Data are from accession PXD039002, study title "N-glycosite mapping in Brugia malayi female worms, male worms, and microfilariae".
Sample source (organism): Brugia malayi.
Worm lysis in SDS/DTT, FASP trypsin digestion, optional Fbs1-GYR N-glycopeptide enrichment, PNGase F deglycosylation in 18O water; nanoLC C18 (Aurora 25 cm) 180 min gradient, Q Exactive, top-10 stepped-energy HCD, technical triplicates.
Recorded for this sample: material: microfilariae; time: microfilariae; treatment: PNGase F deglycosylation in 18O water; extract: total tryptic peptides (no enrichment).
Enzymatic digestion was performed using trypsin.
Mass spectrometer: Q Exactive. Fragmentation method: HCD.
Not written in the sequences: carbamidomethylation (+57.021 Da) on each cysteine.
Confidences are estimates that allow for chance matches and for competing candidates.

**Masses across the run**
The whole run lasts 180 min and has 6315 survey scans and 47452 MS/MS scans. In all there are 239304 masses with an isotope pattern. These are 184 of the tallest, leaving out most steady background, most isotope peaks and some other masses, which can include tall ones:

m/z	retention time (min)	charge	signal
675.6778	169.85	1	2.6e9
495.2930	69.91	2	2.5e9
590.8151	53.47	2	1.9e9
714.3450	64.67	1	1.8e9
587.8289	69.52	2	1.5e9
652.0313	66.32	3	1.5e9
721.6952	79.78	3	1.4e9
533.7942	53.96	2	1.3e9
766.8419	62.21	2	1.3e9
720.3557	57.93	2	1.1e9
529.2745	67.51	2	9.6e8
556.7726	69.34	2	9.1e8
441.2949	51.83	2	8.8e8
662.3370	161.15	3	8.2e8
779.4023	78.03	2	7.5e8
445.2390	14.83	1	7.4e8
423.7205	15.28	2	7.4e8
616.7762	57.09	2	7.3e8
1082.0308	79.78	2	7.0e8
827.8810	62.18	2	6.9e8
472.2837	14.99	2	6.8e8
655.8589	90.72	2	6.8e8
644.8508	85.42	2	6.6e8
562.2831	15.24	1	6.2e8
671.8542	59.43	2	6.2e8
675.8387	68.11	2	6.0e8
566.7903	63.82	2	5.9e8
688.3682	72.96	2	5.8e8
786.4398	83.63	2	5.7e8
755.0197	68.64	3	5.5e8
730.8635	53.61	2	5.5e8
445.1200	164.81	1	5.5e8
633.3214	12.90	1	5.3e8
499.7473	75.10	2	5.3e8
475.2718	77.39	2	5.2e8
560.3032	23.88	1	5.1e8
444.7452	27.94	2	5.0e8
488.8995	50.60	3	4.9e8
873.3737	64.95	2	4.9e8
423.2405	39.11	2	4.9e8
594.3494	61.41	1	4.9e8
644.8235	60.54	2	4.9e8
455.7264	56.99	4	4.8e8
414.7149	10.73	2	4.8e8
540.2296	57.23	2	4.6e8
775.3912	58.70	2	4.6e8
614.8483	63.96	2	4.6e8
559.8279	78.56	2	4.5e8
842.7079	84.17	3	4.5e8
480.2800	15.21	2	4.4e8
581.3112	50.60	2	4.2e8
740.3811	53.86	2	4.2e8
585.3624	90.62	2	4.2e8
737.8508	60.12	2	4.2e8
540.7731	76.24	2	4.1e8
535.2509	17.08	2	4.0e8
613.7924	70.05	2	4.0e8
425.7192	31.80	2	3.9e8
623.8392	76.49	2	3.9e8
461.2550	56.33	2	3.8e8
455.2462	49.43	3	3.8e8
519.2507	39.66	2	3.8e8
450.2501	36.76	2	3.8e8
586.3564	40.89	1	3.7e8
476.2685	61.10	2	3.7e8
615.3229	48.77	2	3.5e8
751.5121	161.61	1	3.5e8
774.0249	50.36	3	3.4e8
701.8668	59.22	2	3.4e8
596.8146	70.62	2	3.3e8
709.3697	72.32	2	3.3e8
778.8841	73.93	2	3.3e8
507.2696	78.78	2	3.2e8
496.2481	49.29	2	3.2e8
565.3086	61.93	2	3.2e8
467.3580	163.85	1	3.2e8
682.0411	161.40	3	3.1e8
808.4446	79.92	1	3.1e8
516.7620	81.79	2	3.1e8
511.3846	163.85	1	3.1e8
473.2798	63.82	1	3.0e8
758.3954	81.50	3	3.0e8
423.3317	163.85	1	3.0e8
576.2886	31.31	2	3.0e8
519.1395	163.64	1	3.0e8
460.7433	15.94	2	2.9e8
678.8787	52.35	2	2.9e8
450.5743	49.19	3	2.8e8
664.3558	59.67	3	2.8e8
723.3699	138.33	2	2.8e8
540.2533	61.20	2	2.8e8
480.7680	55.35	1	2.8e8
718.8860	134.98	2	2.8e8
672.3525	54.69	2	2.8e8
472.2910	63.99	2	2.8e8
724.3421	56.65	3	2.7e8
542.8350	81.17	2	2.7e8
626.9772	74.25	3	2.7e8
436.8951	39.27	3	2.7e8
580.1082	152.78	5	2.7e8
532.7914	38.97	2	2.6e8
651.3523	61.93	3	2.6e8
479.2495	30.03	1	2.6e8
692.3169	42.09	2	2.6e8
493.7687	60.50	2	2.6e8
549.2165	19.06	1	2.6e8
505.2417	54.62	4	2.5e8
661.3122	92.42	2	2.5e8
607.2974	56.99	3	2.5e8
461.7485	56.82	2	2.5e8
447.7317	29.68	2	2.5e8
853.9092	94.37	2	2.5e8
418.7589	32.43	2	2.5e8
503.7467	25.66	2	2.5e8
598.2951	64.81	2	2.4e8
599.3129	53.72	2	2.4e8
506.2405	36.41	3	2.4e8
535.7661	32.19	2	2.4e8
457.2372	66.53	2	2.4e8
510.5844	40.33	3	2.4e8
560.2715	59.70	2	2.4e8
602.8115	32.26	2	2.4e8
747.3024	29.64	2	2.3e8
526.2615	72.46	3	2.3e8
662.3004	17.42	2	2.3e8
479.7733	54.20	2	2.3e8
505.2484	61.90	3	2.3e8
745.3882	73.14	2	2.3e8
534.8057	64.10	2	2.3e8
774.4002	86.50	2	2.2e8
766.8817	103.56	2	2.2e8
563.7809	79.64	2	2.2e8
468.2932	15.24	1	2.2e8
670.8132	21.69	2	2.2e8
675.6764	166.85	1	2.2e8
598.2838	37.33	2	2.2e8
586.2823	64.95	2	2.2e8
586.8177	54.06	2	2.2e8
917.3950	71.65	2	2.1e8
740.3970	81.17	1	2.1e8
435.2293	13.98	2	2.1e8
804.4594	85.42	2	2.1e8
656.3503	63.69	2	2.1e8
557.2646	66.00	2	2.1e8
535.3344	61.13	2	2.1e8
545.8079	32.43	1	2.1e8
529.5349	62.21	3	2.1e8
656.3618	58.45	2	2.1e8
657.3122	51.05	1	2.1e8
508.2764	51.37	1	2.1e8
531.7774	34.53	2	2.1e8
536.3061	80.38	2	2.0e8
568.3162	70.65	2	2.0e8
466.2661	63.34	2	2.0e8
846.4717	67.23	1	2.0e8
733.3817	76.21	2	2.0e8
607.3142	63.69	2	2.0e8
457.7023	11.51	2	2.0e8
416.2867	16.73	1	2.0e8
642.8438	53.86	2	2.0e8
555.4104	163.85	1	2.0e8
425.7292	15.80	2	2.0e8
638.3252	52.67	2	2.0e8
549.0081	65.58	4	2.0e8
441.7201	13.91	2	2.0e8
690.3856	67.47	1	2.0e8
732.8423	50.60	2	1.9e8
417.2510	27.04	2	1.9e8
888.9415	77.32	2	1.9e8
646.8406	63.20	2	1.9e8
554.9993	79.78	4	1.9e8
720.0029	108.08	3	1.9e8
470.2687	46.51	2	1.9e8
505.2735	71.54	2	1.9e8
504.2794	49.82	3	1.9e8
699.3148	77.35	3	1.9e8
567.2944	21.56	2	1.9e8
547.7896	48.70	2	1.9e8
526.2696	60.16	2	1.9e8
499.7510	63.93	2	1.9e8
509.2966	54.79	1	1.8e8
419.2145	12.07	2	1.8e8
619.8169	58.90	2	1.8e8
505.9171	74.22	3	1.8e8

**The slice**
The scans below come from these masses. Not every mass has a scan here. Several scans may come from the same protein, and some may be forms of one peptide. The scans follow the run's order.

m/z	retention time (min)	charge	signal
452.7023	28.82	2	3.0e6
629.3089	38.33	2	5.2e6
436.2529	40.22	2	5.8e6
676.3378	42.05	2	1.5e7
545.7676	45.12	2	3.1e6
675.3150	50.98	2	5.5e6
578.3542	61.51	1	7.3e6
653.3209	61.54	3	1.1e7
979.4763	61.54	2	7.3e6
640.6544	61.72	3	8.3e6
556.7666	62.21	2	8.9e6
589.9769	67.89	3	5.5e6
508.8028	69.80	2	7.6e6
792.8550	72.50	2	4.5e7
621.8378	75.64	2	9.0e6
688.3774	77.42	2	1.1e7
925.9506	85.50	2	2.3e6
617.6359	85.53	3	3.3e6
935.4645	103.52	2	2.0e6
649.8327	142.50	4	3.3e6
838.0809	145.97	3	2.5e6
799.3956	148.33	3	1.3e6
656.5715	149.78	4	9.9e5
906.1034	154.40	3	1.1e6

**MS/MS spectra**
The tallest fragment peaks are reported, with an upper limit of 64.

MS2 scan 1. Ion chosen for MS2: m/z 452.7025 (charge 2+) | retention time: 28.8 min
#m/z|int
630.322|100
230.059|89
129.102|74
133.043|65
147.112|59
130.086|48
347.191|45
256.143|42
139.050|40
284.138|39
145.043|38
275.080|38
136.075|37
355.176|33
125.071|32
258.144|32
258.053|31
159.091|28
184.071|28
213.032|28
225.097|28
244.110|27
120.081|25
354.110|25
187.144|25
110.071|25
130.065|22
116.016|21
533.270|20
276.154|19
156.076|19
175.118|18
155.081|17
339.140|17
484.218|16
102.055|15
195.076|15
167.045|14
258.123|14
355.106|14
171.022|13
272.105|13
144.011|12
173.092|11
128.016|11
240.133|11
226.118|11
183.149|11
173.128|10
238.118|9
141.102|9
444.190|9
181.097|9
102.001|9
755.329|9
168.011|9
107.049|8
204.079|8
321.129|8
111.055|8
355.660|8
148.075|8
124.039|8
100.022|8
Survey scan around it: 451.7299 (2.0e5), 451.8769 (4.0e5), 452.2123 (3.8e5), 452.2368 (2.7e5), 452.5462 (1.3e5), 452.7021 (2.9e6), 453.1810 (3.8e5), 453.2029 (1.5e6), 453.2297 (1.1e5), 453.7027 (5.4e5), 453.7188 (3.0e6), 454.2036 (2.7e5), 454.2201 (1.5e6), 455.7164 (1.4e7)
Ions assigned:
147.112: y1+
276.154: y2+
347.191: y3+
533.270: y4+
630.322: y5+
275.080: b2+
129.102: y1-H2O+
130.086: y1-NH3+
258.144: y2-H2O+
258.053: b2-NH3+
355.106: b3-NH3+
133.043: a1+
444.190: precursor-NH3++
355.176: int. PWA
484.218: int. PWAE
102.055: imm E
159.091: imm W
Peptide matches:
  CNPWAEK (secure, 99%)

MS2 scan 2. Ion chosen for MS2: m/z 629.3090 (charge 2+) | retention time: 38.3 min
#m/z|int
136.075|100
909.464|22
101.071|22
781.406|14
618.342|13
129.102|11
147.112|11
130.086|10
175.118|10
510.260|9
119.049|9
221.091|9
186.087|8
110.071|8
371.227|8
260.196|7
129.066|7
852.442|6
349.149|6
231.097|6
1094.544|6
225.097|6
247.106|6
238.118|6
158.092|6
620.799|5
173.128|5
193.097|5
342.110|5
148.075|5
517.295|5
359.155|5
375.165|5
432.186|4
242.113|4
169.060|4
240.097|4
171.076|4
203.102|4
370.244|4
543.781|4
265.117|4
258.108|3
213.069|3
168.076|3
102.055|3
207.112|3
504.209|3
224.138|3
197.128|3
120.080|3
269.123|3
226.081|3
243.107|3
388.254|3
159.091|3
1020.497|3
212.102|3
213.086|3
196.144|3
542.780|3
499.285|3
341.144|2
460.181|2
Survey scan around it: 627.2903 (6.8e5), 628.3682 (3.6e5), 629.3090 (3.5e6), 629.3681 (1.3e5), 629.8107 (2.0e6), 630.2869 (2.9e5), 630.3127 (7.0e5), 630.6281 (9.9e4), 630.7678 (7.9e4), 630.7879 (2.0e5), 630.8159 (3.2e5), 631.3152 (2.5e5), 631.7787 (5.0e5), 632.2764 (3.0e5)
Ions assigned:
147.112: y1+
260.196: y2+
388.254: y3+
517.295: y4+
618.342: y5+
781.406: y6+
852.442: y7+
909.464: y8+
1094.544: y10+
221.091: b2+
349.149: b3+
129.102: y1-H2O+
130.086: y1-NH3+
370.244: y3-H2O+
371.227: y3-NH3+
499.285: y4-H2O+
1020.497: y9-NH3+
510.260: y9-H2O++
460.181: b5-NH3+
193.097: a2+
620.799: precursor-NH3++
129.066: int. GA
158.092: int. GQ-CO
186.087: int. GQ
203.102: int. TE-CO
213.086: int. TE-H2O
231.097: int. TE
240.097: int. EQ-H2O
243.107: int. GQG
247.106: int. YT-H2O
258.108: int. EQ
265.117: int. YT
341.144: int. TEQ-H2O
359.155: int. TEQ
101.071: imm Q
102.055: imm E
136.075: imm Y
Peptide matches:
  YGQGAYTEQLK (secure, 99%)

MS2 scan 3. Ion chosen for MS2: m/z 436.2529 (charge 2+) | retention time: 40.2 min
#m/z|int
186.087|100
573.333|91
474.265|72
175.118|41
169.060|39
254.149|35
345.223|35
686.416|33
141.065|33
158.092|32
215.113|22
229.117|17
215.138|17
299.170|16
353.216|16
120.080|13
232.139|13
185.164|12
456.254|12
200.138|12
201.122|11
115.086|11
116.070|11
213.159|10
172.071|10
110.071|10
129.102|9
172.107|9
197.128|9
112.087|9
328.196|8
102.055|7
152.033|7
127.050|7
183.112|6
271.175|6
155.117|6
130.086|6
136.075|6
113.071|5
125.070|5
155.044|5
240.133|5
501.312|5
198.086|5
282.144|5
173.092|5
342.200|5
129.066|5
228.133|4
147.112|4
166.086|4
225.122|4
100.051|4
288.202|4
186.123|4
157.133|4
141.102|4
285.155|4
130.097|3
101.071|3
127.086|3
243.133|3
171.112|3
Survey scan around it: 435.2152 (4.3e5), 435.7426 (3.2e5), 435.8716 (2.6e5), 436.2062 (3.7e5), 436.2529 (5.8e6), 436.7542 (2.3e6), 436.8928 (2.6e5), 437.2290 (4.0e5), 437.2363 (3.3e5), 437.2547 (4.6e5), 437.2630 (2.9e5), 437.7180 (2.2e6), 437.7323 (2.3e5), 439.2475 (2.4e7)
Ions assigned:
175.118: y1+
232.139: y2+
345.223: y3+
474.265: y4+
573.333: y5+
686.416: y6+
186.087: b2+
299.170: b3+
215.113: y2-NH3+
328.196: y3-NH3+
456.254: y4-H2O+
169.060: b2-NH3+
282.144: b3-NH3+
158.092: a2+
271.175: a3+
171.112: int. IG
185.164: int. IV-CO
200.138: int. NI-CO
201.122: int. VE-CO
213.159: int. IV
215.138: int. EI-CO
225.122: int. EI-H2O
228.133: int. NI
229.117: int. VE
243.133: int. EI
342.200: int. IVE
102.055: imm E
112.087: imm R-NH3
Peptide matches:
  ANIVEIGR (secure, 99%)

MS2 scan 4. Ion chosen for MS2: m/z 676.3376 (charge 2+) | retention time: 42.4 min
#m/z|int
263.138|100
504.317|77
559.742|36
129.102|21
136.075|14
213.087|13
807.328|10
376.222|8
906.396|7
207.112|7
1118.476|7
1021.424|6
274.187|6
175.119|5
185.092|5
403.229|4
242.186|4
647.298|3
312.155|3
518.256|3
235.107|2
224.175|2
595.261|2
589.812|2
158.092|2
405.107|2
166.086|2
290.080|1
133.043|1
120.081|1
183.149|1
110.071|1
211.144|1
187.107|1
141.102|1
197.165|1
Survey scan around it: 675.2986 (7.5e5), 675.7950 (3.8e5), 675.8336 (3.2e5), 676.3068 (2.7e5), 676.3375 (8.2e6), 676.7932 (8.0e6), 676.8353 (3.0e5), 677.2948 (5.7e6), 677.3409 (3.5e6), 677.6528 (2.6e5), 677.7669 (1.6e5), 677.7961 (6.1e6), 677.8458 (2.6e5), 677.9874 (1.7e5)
Ions assigned: no assignments
Peptide matches: not identified
Several fragments fit a peptide of similar m/z: YAPDVCEDEVR, 2+, precursor 676.79. Ions: y1+ 175.119, b2+ 235.107, y2+ 274.187, y3+ 403.229, y4+ 518.256, y5+ 647.298, y6+ 807.328, y7+ 906.396, y8+ 1021.424, y9+ 1118.476

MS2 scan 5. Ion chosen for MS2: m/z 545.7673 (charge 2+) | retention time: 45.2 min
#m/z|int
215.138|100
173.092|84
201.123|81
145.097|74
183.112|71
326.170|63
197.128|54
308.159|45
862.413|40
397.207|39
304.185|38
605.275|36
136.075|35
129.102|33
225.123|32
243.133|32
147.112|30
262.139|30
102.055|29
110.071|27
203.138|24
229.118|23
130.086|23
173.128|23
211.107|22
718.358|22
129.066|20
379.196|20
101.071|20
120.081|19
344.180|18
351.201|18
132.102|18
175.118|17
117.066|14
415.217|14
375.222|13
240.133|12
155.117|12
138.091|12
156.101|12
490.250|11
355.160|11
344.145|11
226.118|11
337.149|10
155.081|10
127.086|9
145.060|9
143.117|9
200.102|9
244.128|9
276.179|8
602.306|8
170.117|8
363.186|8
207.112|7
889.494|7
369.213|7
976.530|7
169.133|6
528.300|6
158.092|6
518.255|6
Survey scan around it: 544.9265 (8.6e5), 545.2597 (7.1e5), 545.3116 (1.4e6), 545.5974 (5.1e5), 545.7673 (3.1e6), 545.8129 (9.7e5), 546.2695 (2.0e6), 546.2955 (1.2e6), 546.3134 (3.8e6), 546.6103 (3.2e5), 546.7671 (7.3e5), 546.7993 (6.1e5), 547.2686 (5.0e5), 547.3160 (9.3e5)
Ions assigned:
147.112: y1+
262.139: y2+
375.222: y3+
490.250: y4+
605.275: y5+
718.358: y6+
862.413: y8+
229.118: b2+
129.102: y1-H2O+
130.086: y1-NH3+
244.128: y2-H2O+
211.107: b2-H2O+
355.160: b4-H2O+
102.055: a1+
201.123: a2+
344.145: int. IDD
Peptide matches:
  EVGSIDDLDK (secure, 99%)

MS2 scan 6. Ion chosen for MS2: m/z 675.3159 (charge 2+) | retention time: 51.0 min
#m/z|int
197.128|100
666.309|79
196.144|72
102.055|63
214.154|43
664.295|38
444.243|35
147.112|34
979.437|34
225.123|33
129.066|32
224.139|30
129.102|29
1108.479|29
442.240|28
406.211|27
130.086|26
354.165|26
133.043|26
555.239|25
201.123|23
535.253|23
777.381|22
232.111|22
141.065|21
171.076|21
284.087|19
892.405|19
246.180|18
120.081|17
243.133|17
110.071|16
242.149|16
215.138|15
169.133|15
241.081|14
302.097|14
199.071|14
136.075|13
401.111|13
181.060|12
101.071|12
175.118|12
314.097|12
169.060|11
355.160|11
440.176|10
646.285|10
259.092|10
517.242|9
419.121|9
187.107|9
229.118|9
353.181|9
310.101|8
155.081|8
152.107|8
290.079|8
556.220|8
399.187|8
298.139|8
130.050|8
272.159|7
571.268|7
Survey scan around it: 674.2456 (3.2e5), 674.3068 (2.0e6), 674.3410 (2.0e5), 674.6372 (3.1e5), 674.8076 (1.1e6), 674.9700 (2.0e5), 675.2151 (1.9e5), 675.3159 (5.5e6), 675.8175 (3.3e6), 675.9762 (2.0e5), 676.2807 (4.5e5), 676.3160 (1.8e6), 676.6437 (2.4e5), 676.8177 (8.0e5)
Ions assigned:
147.112: y1+
246.180: y2+
406.211: y3+
535.253: y4+
664.295: y5+
777.381: y6+
892.405: y7+
979.437: y8+
1108.479: y9+
242.149: b2+
129.102: y1-H2O+
130.086: y1-NH3+
517.242: y4-H2O+
646.285: y5-H2O+
224.139: b2-H2O+
225.123: b2-NH3+
353.181: b3-H2O+
354.165: b3-NH3+
555.239: b5-H2O+
556.220: b5-NH3+
101.071: a1+
214.154: a2+
666.309: precursor-H2O++
201.123: int. DI-CO
215.138: int. LE-CO
229.118: int. DI
241.081: int. EE-H2O
243.133: int. LE
259.092: int. EE
290.079: int. EC
401.111: int. EEC-H2O
419.121: int. EEC
102.055: imm E
133.043: imm C(cam)
Peptide matches:
  QLESDIEECVK (secure, 99%)

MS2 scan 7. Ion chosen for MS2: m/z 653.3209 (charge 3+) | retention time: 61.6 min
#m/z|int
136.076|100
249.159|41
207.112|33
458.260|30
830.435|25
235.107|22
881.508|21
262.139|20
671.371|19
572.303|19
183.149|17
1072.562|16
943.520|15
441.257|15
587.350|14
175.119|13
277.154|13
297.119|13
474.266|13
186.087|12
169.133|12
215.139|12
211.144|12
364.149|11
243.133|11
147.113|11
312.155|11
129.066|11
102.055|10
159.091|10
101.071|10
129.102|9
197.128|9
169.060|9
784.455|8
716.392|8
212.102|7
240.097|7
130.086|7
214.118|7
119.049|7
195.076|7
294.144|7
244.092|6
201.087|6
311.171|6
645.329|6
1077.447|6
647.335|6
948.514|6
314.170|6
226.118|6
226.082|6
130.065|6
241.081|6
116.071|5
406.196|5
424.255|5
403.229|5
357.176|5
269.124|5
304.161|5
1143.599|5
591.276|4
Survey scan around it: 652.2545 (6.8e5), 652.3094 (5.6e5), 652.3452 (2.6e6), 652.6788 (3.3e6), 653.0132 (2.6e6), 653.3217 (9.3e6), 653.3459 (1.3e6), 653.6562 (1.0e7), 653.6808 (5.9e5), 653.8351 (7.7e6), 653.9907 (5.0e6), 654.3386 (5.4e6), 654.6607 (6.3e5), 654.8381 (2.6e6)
Ions assigned:
147.113: y1+
262.139: y2+
458.260: y4+
572.303: y5+
671.371: y6+
784.455: y7+
881.508: y8+
441.257: y8++
277.154: b2+
406.196: b3+
591.276: b5+
1077.447: b9+
129.102: y1-H2O+
130.086: y1-NH3+
249.159: a2+
169.133: int. PV-CO
183.149: int. PL-CO
186.087: int. GQ
197.128: int. PV
211.144: int. PL
212.102: int. NP
214.118: int. VN
215.139: int. IE-CO
226.082: int. EN-H2O
243.133: int. IE
244.092: int. EN
311.171: int. VNP
312.155: int. PVD
424.255: int. PLVN
101.071: imm Q
102.055: imm E
136.076: imm Y
Peptide matches:
  YIEGQQENDPLVNPVDK (secure, 99%)
Apparently also in the isolation window: YAELNELAVER, 2+, precursor 653.83. Ions: y1+ 175.119, b2+ 235.107, y2+ 304.161, b3+ 364.149, y3+ 403.229, y4+ 474.266, y5+ 587.350, y6+ 716.392, y7+ 830.435, y8+ 943.520, y9+ 1072.562, y10+ 1143.599

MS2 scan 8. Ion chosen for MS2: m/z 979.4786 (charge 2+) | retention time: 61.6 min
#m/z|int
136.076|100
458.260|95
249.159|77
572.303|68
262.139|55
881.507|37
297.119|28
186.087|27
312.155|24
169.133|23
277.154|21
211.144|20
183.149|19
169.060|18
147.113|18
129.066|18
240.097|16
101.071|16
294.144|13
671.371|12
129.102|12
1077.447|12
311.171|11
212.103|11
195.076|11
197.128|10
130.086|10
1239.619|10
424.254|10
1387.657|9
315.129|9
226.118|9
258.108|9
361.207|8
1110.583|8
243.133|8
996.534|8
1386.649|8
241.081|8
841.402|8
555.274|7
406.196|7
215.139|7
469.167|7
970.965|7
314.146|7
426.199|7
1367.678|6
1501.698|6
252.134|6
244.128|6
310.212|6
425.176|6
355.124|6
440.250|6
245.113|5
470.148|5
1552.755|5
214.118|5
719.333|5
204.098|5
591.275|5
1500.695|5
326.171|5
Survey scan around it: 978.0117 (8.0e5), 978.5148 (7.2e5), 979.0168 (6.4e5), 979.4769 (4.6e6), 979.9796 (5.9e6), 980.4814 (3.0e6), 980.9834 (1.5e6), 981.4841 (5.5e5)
The same neutral mass as scan 7, in a different charge state and at about the same time. Shared peaks include that scan's b5+, b9+, y1+, y2+, y4+, y5+, y6+ and y8+.
Ions assigned:
147.113: y1+
262.139: y2+
361.207: y3+
458.260: y4+
572.303: y5+
671.371: y6+
881.507: y8+
996.534: y9+
1110.583: y10+
1239.619: y11+
1367.678: y12+
1552.755: y14+
841.402: y15++
277.154: b2+
406.196: b3+
591.275: b5+
719.333: b6+
1077.447: b9+
1386.649: b12+
1500.695: b13+
129.102: y1-H2O+
130.086: y1-NH3+
244.128: y2-H2O+
245.113: y2-NH3+
440.250: y4-H2O+
555.274: y5-NH3+
249.159: a2+
970.965: precursor-NH3++
169.133: int. PV-CO
183.149: int. PL-CO
186.087: int. GQ
197.128: int. PV
211.144: int. PL
212.103: int. NP
214.118: int. VN
215.139: int. IE-CO
240.097: int. QE-H2O
243.133: int. IE
258.108: int. QE
297.119: int. EGQ-H2O
310.212: int. PLV
311.171: int. VNP
312.155: int. PVD
314.146: int. GQQ
315.129: int. EGQ
326.171: int. DPL
424.254: int. PLVN
426.199: int. NPVD
101.071: imm Q
136.076: imm Y
1387.657: b12+ isotope
1501.698: b13+ isotope
Peptide matches:
  YIEGQQENDPLVNPVDK (secure, 99%)

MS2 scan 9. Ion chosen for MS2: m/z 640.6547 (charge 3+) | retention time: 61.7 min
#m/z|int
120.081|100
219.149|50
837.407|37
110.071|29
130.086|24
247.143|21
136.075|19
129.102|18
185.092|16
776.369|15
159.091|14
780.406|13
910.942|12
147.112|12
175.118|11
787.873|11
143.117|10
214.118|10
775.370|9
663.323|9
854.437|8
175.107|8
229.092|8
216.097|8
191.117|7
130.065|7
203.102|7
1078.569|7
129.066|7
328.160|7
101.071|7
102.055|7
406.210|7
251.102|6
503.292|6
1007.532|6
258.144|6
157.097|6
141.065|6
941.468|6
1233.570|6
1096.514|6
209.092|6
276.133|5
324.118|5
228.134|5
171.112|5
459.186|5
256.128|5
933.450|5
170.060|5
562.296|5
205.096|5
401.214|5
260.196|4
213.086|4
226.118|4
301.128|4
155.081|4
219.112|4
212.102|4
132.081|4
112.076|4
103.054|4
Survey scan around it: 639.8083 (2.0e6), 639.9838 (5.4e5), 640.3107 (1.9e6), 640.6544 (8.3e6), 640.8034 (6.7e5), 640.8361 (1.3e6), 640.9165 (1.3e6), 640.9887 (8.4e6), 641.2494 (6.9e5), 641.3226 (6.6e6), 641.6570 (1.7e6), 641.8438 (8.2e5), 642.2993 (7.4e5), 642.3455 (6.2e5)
Ions assigned:
147.112: y1+
260.196: y2+
933.450: y8+
1096.514: y9+
1233.570: y10+
787.873: y13++
837.407: y14++
910.942: y15++
247.143: b2+
129.102: y1-H2O+
130.086: y1-NH3+
219.149: a2+
214.118: int. VN
228.134: int. NI
229.092: int. NN
301.128: int. HY
328.160: int. VNN
101.071: imm Q
102.055: imm E
110.071: imm H
120.081: imm F
136.075: imm Y
Peptide matches:
  VFVNNIHYDATEEQLK (secure, 99%)

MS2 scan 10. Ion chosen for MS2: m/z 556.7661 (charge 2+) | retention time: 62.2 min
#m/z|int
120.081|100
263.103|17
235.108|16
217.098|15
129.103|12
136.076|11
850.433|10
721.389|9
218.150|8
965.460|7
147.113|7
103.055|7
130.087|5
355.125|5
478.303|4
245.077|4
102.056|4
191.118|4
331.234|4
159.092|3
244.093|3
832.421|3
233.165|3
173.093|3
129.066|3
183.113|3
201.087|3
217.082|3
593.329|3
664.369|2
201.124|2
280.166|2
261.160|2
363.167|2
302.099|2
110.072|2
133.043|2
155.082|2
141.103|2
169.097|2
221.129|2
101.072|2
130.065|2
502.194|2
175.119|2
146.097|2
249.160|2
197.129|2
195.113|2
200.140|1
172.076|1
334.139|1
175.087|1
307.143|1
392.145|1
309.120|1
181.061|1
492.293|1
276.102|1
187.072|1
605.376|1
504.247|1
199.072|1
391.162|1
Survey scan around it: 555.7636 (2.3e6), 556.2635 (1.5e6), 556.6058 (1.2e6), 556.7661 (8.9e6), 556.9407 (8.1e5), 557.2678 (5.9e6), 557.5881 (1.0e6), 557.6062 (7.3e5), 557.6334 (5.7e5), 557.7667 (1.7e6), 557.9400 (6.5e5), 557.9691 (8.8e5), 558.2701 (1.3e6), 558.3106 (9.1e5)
Ions assigned:
147.113: y1+
218.150: y2+
331.234: y3+
478.303: y4+
593.329: y5+
664.369: y6+
721.389: y7+
850.433: y8+
965.460: y9+
263.103: b2+
392.145: b3+
129.103: y1-H2O+
130.087: y1-NH3+
200.140: y2-H2O+
201.124: y2-NH3+
832.421: y8-H2O+
502.194: b5-H2O+
235.108: a2+
101.072: int. GA-CO
129.066: int. GA
187.072: int. EG
217.082: int. DE-CO
233.165: int. FL-CO
244.093: int. GAD
245.077: int. DE
261.160: int. FL
302.099: int. DEG
334.139: int. ADF
391.162: int. GADF
102.056: imm E
120.081: imm F
Peptide matches:
  FDEGADFLAK (secure, 99%)

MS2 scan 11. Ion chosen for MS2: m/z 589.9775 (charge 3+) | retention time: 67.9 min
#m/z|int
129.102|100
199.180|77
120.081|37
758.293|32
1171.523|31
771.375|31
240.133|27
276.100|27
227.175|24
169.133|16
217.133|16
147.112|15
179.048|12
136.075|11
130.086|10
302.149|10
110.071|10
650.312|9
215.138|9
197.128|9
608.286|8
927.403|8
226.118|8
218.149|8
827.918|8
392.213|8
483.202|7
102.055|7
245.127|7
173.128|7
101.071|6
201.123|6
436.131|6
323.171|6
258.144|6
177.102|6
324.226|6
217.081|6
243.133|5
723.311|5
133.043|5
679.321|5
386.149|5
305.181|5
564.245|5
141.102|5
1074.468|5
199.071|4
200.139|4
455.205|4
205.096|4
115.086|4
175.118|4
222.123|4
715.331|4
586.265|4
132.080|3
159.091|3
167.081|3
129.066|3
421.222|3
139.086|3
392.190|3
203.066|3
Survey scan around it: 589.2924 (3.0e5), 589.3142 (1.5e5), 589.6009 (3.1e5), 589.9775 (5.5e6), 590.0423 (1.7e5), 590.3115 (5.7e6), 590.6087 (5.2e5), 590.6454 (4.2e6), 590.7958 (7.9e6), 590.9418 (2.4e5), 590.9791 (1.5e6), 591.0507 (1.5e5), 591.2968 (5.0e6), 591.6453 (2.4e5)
Ions assigned:
147.112: y1+
218.149: y2+
305.181: y3+
392.213: y4+
608.286: y6+
723.311: y7+
927.403: y9+
1074.468: y10+
1171.523: y11+
586.265: y11++
650.312: y12++
771.375: y14++
827.918: y15++
227.175: b2+
129.102: y1-H2O+
130.086: y1-NH3+
200.139: y2-H2O+
201.123: y2-NH3+
199.180: a2+
177.102: int. FG-CO
199.071: int. SE-H2O
203.066: int. DS
205.096: int. FG
215.138: int. IE-CO
217.081: int. SE
217.133: int. PF-CO
240.133: int. EK-H2O
243.133: int. IE
245.127: int. PF
258.144: int. EK
302.149: int. PFG
564.245: int. PFGFD
102.055: imm E
120.081: imm F
Peptide matches:
  IIIEKPFGFDSESSAK (secure, 99%)

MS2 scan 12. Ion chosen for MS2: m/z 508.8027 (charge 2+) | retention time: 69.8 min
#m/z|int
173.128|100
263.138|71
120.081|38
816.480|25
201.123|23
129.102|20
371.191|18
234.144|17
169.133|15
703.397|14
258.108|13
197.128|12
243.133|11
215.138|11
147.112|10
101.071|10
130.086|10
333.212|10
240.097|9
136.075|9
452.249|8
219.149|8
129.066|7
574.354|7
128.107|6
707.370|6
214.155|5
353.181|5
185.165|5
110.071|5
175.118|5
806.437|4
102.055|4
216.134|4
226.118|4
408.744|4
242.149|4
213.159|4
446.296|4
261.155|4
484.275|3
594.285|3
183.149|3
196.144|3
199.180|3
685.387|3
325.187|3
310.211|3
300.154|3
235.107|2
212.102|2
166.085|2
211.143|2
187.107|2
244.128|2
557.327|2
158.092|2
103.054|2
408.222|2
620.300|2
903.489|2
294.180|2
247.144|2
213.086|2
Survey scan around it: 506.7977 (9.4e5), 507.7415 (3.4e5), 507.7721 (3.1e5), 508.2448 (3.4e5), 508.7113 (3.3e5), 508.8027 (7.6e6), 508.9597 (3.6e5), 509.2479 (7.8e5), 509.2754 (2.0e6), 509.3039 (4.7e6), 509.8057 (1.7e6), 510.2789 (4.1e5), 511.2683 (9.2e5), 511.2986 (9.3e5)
Ions assigned:
147.112: y1+
234.144: y2+
333.212: y3+
446.296: y4+
574.354: y5+
703.397: y6+
816.480: y7+
408.744: y7++
201.123: b2+
129.102: y1-H2O+
130.086: y1-NH3+
216.134: y2-H2O+
215.138: y4-NH3++
557.327: y5-NH3+
685.387: y6-H2O+
173.128: a2+
185.165: int. IV-CO
187.107: int. VS
213.159: int. IV
214.155: int. QI-CO
240.097: int. EQ-H2O
242.149: int. QI
243.133: int. LE
258.108: int. EQ
353.181: int. LEQ-H2O
371.191: int. LEQ
484.275: int. LLEQ
101.071: imm Q
102.055: imm E
Peptide matches:
  SLLEQIVSK (uncertain, 50%)
  SLIEQLVSK (uncertain, 50%)
Mass alone cannot separate the I and L versions.
Apparently also in the isolation window: IPVLADFNK, 2+, precursor 508.79. Ions: b2+ 211.143, y2+ 261.155, b3+ 310.211, y3+ 408.222, y5+ 594.285, y6+ 707.370, y7+ 806.437, y8+ 903.489

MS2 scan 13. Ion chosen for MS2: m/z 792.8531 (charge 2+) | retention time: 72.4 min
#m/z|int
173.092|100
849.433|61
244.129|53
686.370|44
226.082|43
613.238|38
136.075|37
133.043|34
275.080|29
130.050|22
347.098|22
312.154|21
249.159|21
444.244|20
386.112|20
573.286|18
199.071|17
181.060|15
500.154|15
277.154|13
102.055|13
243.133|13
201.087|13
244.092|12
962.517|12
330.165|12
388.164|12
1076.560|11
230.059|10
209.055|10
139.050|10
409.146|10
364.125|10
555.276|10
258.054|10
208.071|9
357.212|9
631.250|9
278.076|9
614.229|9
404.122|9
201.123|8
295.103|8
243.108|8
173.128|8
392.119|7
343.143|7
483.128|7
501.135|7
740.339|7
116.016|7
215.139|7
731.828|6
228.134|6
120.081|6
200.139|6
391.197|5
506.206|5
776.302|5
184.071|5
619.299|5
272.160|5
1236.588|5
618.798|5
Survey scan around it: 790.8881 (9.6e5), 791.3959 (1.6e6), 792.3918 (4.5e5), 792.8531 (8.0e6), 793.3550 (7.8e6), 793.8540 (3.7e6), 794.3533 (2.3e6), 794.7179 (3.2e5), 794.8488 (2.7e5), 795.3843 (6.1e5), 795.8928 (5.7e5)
Ions assigned: no assignments
Peptide matches: unidentified

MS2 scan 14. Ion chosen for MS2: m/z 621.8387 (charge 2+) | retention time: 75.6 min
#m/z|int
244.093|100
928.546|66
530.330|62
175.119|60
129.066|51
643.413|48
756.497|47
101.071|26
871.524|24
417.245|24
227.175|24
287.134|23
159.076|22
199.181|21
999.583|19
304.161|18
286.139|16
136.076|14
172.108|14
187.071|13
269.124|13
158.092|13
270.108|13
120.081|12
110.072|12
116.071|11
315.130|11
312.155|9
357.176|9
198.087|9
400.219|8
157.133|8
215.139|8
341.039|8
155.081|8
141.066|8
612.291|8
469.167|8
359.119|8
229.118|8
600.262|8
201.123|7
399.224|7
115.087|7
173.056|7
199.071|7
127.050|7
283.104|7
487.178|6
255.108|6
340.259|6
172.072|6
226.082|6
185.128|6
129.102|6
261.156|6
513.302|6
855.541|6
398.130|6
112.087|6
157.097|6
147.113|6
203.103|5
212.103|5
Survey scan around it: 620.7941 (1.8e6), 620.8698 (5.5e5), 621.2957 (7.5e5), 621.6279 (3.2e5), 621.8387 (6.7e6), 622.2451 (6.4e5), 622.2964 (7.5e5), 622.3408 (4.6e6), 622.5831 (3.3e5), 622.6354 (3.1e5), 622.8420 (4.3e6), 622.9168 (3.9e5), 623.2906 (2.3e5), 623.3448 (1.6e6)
Ions assigned:
175.119: y1+
304.161: y2+
417.245: y3+
530.330: y4+
643.413: y5+
756.497: y6+
871.524: y7+
928.546: y8+
999.583: y9+
129.066: b2+
244.093: b3+
315.130: b4+
487.178: b6+
600.262: b7+
158.092: y1-NH3+
287.134: y2-NH3+
400.219: y3-NH3+
513.302: y4-NH3+
226.082: b3-H2O+
469.167: b6-H2O+
101.071: a2+
159.076: int. DA-CO
173.056: int. GD
187.071: int. DA
199.181: int. LI-CO
201.123: int. DL-CO
227.175: int. LI
229.118: int. DL
286.139: int. GDL
340.259: int. LIL
357.176: int. AGDL
359.119: int. DAGD
399.224: int. GDLI
112.087: imm R-NH3
Peptide matches:
  AGDAGDLILLER (secure, 99%)

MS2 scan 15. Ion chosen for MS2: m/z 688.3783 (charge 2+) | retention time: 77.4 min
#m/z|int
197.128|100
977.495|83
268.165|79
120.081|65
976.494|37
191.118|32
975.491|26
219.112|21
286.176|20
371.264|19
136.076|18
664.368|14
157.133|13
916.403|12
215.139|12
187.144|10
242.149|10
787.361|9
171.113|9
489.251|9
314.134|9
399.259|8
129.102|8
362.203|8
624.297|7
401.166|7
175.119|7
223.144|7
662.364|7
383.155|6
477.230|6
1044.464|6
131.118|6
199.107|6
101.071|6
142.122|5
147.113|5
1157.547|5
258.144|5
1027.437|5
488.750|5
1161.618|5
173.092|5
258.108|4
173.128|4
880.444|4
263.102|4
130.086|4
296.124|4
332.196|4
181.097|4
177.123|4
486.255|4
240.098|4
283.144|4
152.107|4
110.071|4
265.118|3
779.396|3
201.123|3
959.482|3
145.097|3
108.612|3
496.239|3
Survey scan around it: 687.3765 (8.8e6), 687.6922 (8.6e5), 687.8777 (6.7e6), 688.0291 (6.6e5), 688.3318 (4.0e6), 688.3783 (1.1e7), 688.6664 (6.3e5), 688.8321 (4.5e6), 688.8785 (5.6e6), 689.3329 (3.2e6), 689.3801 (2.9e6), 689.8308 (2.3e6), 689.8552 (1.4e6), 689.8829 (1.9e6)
Ions assigned:
175.119: y1+
662.364: y6+
975.491: y9+
215.139: b2+
286.176: b3+
399.259: b4+
197.128: b2-H2O+
268.165: b3-H2O+
187.144: a2+
371.264: a4+
296.124: int. PTD-H2O
314.134: int. PTD
401.166: int. PTDS
976.494: y9+ isotope
977.495: y9+ 2nd isotope
Peptide matches:
  LTAIPTDSLVGMR as its M+2 isotope (uncertain, 50%)
  none of these (uncertain, 50%)

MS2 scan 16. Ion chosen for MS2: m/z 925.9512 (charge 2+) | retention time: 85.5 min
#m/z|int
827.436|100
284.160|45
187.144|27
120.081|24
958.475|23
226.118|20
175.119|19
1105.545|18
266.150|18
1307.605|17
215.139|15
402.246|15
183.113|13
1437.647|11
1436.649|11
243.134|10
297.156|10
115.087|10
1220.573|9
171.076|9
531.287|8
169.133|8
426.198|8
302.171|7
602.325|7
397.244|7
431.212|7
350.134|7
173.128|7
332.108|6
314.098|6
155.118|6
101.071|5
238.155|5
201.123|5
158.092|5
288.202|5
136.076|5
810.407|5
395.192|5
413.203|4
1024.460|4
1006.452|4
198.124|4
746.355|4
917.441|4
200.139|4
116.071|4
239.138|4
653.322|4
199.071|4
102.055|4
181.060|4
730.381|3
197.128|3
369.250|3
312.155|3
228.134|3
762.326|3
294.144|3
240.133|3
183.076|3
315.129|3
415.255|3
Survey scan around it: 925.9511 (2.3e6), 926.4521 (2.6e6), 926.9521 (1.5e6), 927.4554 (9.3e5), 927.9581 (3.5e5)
Ions assigned:
175.119: y1+
288.202: y2+
402.246: y3+
531.287: y4+
602.325: y5+
730.381: y6+
827.436: y7+
958.475: y8+
1105.545: y9+
1220.573: y10+
1307.605: y11+
1436.649: y12+
201.123: b2+
302.171: b3+
415.255: b4+
746.355: b7+
1024.460: b9+
158.092: y1-NH3+
810.407: y7-NH3+
183.113: b2-H2O+
284.160: b3-H2O+
397.244: b4-H2O+
1006.452: b9-H2O+
173.128: a2+
917.441: precursor-NH3++
187.144: int. TI-CO
197.128: int. TI-H2O
198.124: int. PQ-CO
200.139: int. NL-CO
215.139: int. TI
226.118: int. PQ
228.134: int. NL
243.134: int. IE
297.156: int. PQA
314.098: int. ESD-H2O
315.129: int. AEN
332.108: int. ESD
350.134: int. SDF
426.198: int. PQAE
431.212: int. STIE
653.322: int. PQAENL
101.071: imm Q
102.055: imm E
120.081: imm F
1437.647: y12+ isotope
Peptide matches:
  ISTIESDFMPQAENLR (secure, 99%)

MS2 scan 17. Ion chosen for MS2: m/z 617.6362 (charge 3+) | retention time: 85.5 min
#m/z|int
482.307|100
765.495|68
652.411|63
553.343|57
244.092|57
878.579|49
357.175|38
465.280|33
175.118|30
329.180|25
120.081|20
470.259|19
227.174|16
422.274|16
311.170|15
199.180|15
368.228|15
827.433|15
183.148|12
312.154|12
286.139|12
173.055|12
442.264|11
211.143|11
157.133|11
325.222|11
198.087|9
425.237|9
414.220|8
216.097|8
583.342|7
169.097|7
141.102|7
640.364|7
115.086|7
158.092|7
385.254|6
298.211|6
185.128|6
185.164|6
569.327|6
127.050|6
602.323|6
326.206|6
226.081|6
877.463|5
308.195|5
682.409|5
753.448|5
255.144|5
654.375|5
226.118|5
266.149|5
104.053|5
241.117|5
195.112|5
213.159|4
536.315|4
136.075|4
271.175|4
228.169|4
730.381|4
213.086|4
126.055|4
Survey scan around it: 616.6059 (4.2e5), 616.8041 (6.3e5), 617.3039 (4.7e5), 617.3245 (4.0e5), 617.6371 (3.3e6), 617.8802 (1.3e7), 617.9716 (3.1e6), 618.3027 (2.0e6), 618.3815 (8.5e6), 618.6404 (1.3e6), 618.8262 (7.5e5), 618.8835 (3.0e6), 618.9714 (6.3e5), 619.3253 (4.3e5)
Same neutral mass as scan 16, at another charge and at about the same time. Recurring here: scan 16's y1+, y5+, y6+ and y7+.
Ions assigned:
175.118: y1+
266.149: y4++
602.323: y5+
730.381: y6+
827.433: y7+
414.220: y7++
158.092: y1-NH3+
271.175: y2-NH3+
104.053: imm M
120.081: imm F
Peptide matches:
  ISTIESDFMPQAENLR (probable, 90%)
Apparently also in the isolation window: GDAIILVAPPLR, 2+, precursor 617.88. Ions: b2+ 173.055, b3+ 244.092, b4+ 357.175, y3+ 385.254, b5+ 470.259, y4+ 482.307, y5+ 553.343, b6+ 583.342, y6+ 652.411, b7+ 682.409, b8+ 753.448, y7+ 765.495, y8+ 878.579

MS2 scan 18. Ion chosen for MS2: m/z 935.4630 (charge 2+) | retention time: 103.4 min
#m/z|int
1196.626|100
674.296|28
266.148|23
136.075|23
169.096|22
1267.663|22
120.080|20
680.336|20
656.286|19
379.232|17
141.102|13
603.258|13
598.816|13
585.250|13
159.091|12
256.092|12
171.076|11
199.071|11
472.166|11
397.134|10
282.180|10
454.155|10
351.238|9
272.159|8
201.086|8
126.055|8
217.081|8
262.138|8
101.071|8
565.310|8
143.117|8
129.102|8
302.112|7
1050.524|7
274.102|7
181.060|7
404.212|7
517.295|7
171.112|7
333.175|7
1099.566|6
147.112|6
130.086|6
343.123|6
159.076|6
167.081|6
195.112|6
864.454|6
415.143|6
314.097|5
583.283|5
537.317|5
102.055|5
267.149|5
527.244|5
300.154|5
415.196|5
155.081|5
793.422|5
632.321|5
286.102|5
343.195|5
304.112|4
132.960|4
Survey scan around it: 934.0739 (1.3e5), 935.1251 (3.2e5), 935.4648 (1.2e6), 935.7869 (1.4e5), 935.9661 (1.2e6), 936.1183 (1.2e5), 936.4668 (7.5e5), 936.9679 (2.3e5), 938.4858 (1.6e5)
Ions assigned:
147.112: y1+
262.138: y2+
333.175: y3+
404.212: y4+
517.295: y5+
632.321: y6+
1099.566: y10+
1196.626: y11+
598.816: y11++
1267.663: y12+
217.081: b2+
603.258: b6+
674.296: b7+
129.102: y1-H2O+
130.086: y1-NH3+
199.071: b2-H2O+
314.097: b3-H2O+
415.143: b4-H2O+
472.166: b5-H2O+
585.250: b6-H2O+
656.286: b7-H2O+
102.055: a1+
304.112: a3+
141.102: int. AP-CO
143.117: int. GL-CO
159.076: int. TG
169.096: int. AP
171.112: int. GL
195.112: int. PP
256.092: int. DTG-H2O
266.148: int. APP
272.159: int. TGL
274.102: int. DTG
282.180: int. LAP
300.154: int. DIA
302.112: int. WD
343.195: int. TGLA
379.232: int. LAPP
415.196: int. LWD
565.310: int. PPALW
583.283: int. PALWD
680.336: int. PPALWD
159.091: imm W
Peptide matches:
  ESDTGLAPPALWDIAADK (favoured, 70%)
  ESDTGLAPPALWDLAADK (outside chance, 30%)
Mass alone cannot separate the I and L versions.

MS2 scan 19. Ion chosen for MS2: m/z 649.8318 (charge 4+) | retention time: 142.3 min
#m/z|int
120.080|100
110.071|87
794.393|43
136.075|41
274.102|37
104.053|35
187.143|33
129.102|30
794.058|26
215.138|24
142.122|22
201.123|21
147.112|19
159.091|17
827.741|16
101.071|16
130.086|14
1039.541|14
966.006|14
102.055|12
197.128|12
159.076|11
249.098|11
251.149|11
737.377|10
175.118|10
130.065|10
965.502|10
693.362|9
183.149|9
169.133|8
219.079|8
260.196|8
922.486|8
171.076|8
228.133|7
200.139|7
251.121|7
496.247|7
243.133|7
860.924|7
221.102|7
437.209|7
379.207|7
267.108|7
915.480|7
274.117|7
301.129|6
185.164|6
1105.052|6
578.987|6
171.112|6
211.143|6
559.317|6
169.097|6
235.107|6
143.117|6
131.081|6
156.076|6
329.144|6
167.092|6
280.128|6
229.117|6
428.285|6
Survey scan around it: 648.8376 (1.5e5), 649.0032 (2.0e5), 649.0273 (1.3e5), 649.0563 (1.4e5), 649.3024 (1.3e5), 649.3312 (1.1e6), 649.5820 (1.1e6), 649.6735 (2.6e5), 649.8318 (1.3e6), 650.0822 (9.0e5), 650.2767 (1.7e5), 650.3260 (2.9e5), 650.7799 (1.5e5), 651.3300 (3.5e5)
Ions assigned:
147.112: y1+
260.196: y2+
559.317: y5+
915.480: y8+
965.502: y17++
794.058: y21+++
827.741: y22+++
215.138: b2+
129.102: y1-H2O+
130.086: y1-NH3+
197.128: b2-H2O+
187.143: a2+
131.081: int. TG-CO
143.117: int. GL-CO
159.076: int. TG
171.112: int. GL
200.139: int. LN-CO
228.133: int. LN
235.107: int. FS
243.133: int. LE
249.098: int. EH-H2O
251.149: int. HL
267.108: int. EH
274.102: int. TGD
379.207: int. HLQ
437.209: int. GLEH
101.071: imm Q
102.055: imm E
104.053: imm M
110.071: imm H
120.080: imm F
794.393: y21+++ isotope
966.006: y17++ isotope
Peptide matches:
  ITGDMFSGLEHLQHLNLEGNQIK as its M+2 isotope (uncertain, 60%)
  ITGDMFSGLEHLQ(deam)HLNLEGNQIK as its M+1 isotope (outside chance, 25%)
  ITGDMFSGLEHLQHLN(deam)LEGNQIK as its M+1 isotope (outside chance, 5%)
The 1 Da shift has two readings: isotope or deamidation.

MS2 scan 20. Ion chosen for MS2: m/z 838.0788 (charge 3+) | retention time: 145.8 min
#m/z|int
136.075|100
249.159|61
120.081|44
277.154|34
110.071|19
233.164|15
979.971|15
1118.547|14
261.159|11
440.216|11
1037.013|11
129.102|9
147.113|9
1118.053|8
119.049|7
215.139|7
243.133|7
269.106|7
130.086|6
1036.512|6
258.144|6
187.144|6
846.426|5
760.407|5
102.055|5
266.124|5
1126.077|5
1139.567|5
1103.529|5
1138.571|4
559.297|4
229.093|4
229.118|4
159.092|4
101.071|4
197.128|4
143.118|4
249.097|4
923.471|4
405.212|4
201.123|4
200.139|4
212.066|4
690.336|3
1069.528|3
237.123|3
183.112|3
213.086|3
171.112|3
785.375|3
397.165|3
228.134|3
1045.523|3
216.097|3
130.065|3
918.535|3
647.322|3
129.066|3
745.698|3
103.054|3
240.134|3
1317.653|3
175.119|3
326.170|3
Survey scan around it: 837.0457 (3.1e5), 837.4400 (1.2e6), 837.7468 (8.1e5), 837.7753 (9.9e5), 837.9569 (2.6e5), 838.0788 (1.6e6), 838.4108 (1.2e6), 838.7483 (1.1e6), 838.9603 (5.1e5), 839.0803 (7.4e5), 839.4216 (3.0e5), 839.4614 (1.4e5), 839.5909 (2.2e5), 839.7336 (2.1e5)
Ions assigned:
147.113: y1+
559.297: y4+
690.336: y5+
846.426: y7+
1103.529: y9+
1317.653: y11+
979.971: y17++
1036.512: y18++
1118.053: y19++
745.698: y19+++
277.154: b2+
440.216: b3+
129.102: y1-H2O+
130.086: y1-NH3+
405.212: y3-NH3+
249.159: a2+
143.118: int. LG-CO
171.112: int. LG
187.144: int. TI-CO
197.128: int. TI-H2O
200.139: int. NL-CO
215.139: int. TI
228.134: int. NL
229.093: int. NN
243.133: int. LE
266.124: int. HQ
269.106: int. MH
397.165: int. MHQ
101.071: imm Q
102.055: imm E
110.071: imm H
120.081: imm F
136.075: imm Y
1037.013: y18++ isotope
1118.547: y19++ isotope
Peptide matches:
  YLYLGNNNLETIEQGVMHQFK as its M+1 isotope (favoured, 65%)
  YLYLGNNN(deam)LETIEQGVMHQFK (outside chance, 10%)
  YLYLGNN(deam)NLETIEQGVMHQFK (outside chance, 10%)
  YLYLGN(deam)NNLETIEQGVMHQFK (outside chance, 5%)
The 1 Da shift has two readings: isotope or deamidation.

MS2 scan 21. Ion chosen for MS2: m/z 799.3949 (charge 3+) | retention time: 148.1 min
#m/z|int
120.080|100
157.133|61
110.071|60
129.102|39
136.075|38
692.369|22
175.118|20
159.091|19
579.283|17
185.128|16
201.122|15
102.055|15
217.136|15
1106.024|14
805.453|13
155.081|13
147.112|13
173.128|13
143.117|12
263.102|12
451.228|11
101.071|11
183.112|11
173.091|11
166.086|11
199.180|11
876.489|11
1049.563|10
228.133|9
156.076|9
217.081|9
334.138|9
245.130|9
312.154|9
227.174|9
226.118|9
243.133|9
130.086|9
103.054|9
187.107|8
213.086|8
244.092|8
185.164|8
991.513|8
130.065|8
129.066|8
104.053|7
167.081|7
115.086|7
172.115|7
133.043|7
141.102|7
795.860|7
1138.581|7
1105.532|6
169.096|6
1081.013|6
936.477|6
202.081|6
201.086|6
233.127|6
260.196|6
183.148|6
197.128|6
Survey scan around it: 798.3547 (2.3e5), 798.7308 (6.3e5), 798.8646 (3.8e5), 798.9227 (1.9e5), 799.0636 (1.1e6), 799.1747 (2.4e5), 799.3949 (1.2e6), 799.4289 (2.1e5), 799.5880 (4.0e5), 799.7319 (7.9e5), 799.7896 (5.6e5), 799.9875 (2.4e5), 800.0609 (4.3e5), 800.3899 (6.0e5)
Ions assigned:
175.118: y1+
451.228: y3+
226.118: y3++
579.283: y4+
692.369: y5+
805.453: y6+
876.489: y7+
991.513: y8+
1138.581: y9+
1106.024: y19++
185.128: b2+
795.860: b15++
157.133: a2+
173.128: int. TV-CO
183.112: int. TV-H2O
199.180: int. LI-CO
201.122: int. TV
227.174: int. LI
263.102: int. FD
334.138: int. FDA
101.071: imm Q
102.055: imm E
110.071: imm H
120.080: imm F
136.075: imm Y
Peptide matches:
  AIN(deam)SASDHPYTVFDALIQFER as its M+1 isotope (uncertain, 60%)
  AINSASDHPYTVFDALIQFER as its M+2 isotope (outside chance, 25%)
The 1 Da shift has two readings: isotope or deamidation.

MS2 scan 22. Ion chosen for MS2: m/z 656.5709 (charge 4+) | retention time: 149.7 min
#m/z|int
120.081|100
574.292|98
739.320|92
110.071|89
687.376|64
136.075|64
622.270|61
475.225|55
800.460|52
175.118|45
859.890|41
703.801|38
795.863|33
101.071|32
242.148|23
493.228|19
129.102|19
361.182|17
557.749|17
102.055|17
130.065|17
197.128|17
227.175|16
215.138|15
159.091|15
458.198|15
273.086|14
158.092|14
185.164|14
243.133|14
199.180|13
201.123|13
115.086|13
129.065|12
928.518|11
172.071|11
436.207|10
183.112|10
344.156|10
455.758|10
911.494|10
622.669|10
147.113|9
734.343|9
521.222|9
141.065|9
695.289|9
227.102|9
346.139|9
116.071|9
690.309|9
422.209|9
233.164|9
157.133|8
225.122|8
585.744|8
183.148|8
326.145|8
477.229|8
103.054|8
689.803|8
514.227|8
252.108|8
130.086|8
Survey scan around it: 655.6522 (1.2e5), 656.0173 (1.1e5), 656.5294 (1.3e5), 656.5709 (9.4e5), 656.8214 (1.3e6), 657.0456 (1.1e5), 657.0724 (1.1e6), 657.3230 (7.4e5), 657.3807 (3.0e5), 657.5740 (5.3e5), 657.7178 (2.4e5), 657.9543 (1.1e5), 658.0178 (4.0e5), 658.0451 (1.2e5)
Ions assigned: no assignments
Peptide matches: no reliable match

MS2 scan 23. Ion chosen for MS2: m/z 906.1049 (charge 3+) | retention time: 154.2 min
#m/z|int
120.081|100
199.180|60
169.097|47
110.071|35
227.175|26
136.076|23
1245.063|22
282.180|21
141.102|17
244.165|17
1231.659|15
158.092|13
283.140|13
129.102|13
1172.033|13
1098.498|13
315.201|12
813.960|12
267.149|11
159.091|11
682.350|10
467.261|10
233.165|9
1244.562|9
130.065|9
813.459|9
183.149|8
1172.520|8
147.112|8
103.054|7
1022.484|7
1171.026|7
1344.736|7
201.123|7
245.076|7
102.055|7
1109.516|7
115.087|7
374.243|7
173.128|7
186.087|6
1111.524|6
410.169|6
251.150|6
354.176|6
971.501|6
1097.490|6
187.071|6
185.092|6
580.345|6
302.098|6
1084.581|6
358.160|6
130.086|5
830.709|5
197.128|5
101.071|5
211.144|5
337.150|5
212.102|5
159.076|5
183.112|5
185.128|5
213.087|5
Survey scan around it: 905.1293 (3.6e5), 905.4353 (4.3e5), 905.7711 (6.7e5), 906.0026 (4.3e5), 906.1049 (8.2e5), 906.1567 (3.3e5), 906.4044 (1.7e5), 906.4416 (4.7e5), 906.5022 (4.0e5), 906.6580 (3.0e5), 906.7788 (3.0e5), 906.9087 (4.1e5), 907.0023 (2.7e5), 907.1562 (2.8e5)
Ions assigned: no assignments
Peptide matches: unknown
Several fragments fit a peptide of similar m/z: NAPAIIFIDELDAIAPK, 2+, precursor 906.00. Ions: y1+ 147.112, b2+ 186.087, y2+ 244.165, b3+ 283.140, y3+ 315.201, b4+ 354.176, b5+ 467.261, b6+ 580.345, y9+ 971.501, y10+ 1084.581, y11+ 1231.659, y12+ 1344.736

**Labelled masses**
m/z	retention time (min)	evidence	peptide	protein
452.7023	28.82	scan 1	CNPWAEK	bma-gpc-2
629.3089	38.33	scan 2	YGQGAYTEQLK	bma-rpt-1
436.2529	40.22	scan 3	ANIVEIGR	Bma-sym-1
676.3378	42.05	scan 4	unknown	-
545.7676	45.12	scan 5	EVGSIDDLDK	bma-sart-3
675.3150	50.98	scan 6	QLESDIEECVK	bma-rpt-1
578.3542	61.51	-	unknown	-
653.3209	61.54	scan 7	YIEGQQENDPLVNPVDK	bma-gpc-2
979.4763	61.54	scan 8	YIEGQQENDPLVNPVDK	bma-gpc-2
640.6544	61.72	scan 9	VFVNNIHYDATEEQLK	bma-sart-3
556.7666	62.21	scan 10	FDEGADFLAK	bma-sart-3
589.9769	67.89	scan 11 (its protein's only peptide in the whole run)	IIIEKPFGFDSESSAK	bma-gspd-1 (rests on one peptide)
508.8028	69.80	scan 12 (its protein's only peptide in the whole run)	SLLEQIVSK (I or L uncertain)	ANK_REP_REGION domain-containing protein (A0A4E9FNM0) (rests on one peptide)
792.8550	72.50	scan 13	unknown	-
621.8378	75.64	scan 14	AGDAGDLILLER	bma-sart-3
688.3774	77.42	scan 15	LTAIPTDSLVGMR as its M+2 isotope (uncertain)	Bma-sym-1, if the peptide is right
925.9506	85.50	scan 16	ISTIESDFMPQAENLR	Bma-sym-1
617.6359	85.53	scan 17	ISTIESDFMPQAENLR	Bma-sym-1
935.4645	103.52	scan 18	ESDTGLAPPALWDIAADK (I or L uncertain)	bma-rpt-1
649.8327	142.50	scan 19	ITGDMFSGLEHLQHLNLEGNQIK as its M+2 isotope (uncertain)	Bma-sym-1
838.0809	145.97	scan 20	YLYLGNNNLETIEQGVMHQFK as its M+1 isotope (uncertain)	Bma-sym-1
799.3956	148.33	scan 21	AIN(deam)SASDHPYTVFDALIQFER as its M+1 isotope (uncertain)	bma-sart-3
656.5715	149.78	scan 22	unknown	-
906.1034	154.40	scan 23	unknown	-

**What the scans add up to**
- Scans 1, 7 and 8: 2 peptides of Guanine nucleotide-binding protein subunit gamma (bma-gpc-2, A0A0J9XTI0). These scans cover residues 34-50 and 52-58 of its 64 residues.
- Scans 2, 6 and 18: 3 peptides of 26S proteasome regulatory subunit 7 (bma-rpt-1, A0A1U7F1I5). These scans cover residues 38-59 and 69-86 of its 435 residues.
- Scans 3, 16, 17, 19 and 20: 4 peptides of BMA-SYM-1 (Bma-sym-1, A0A0K0J7D6). These scans cover residues 71-78, 242-278 and 293-315 of its 603 residues. Scan 15 may belong here too.
- Scans 5, 9, 10, 14 and 21: 5 peptides of Bm1694, isoform a (bma-sart-3, A0A0J9XU65). These scans cover residues 378-387, 460-490, 707-722 and 764-775 of its 850 residues.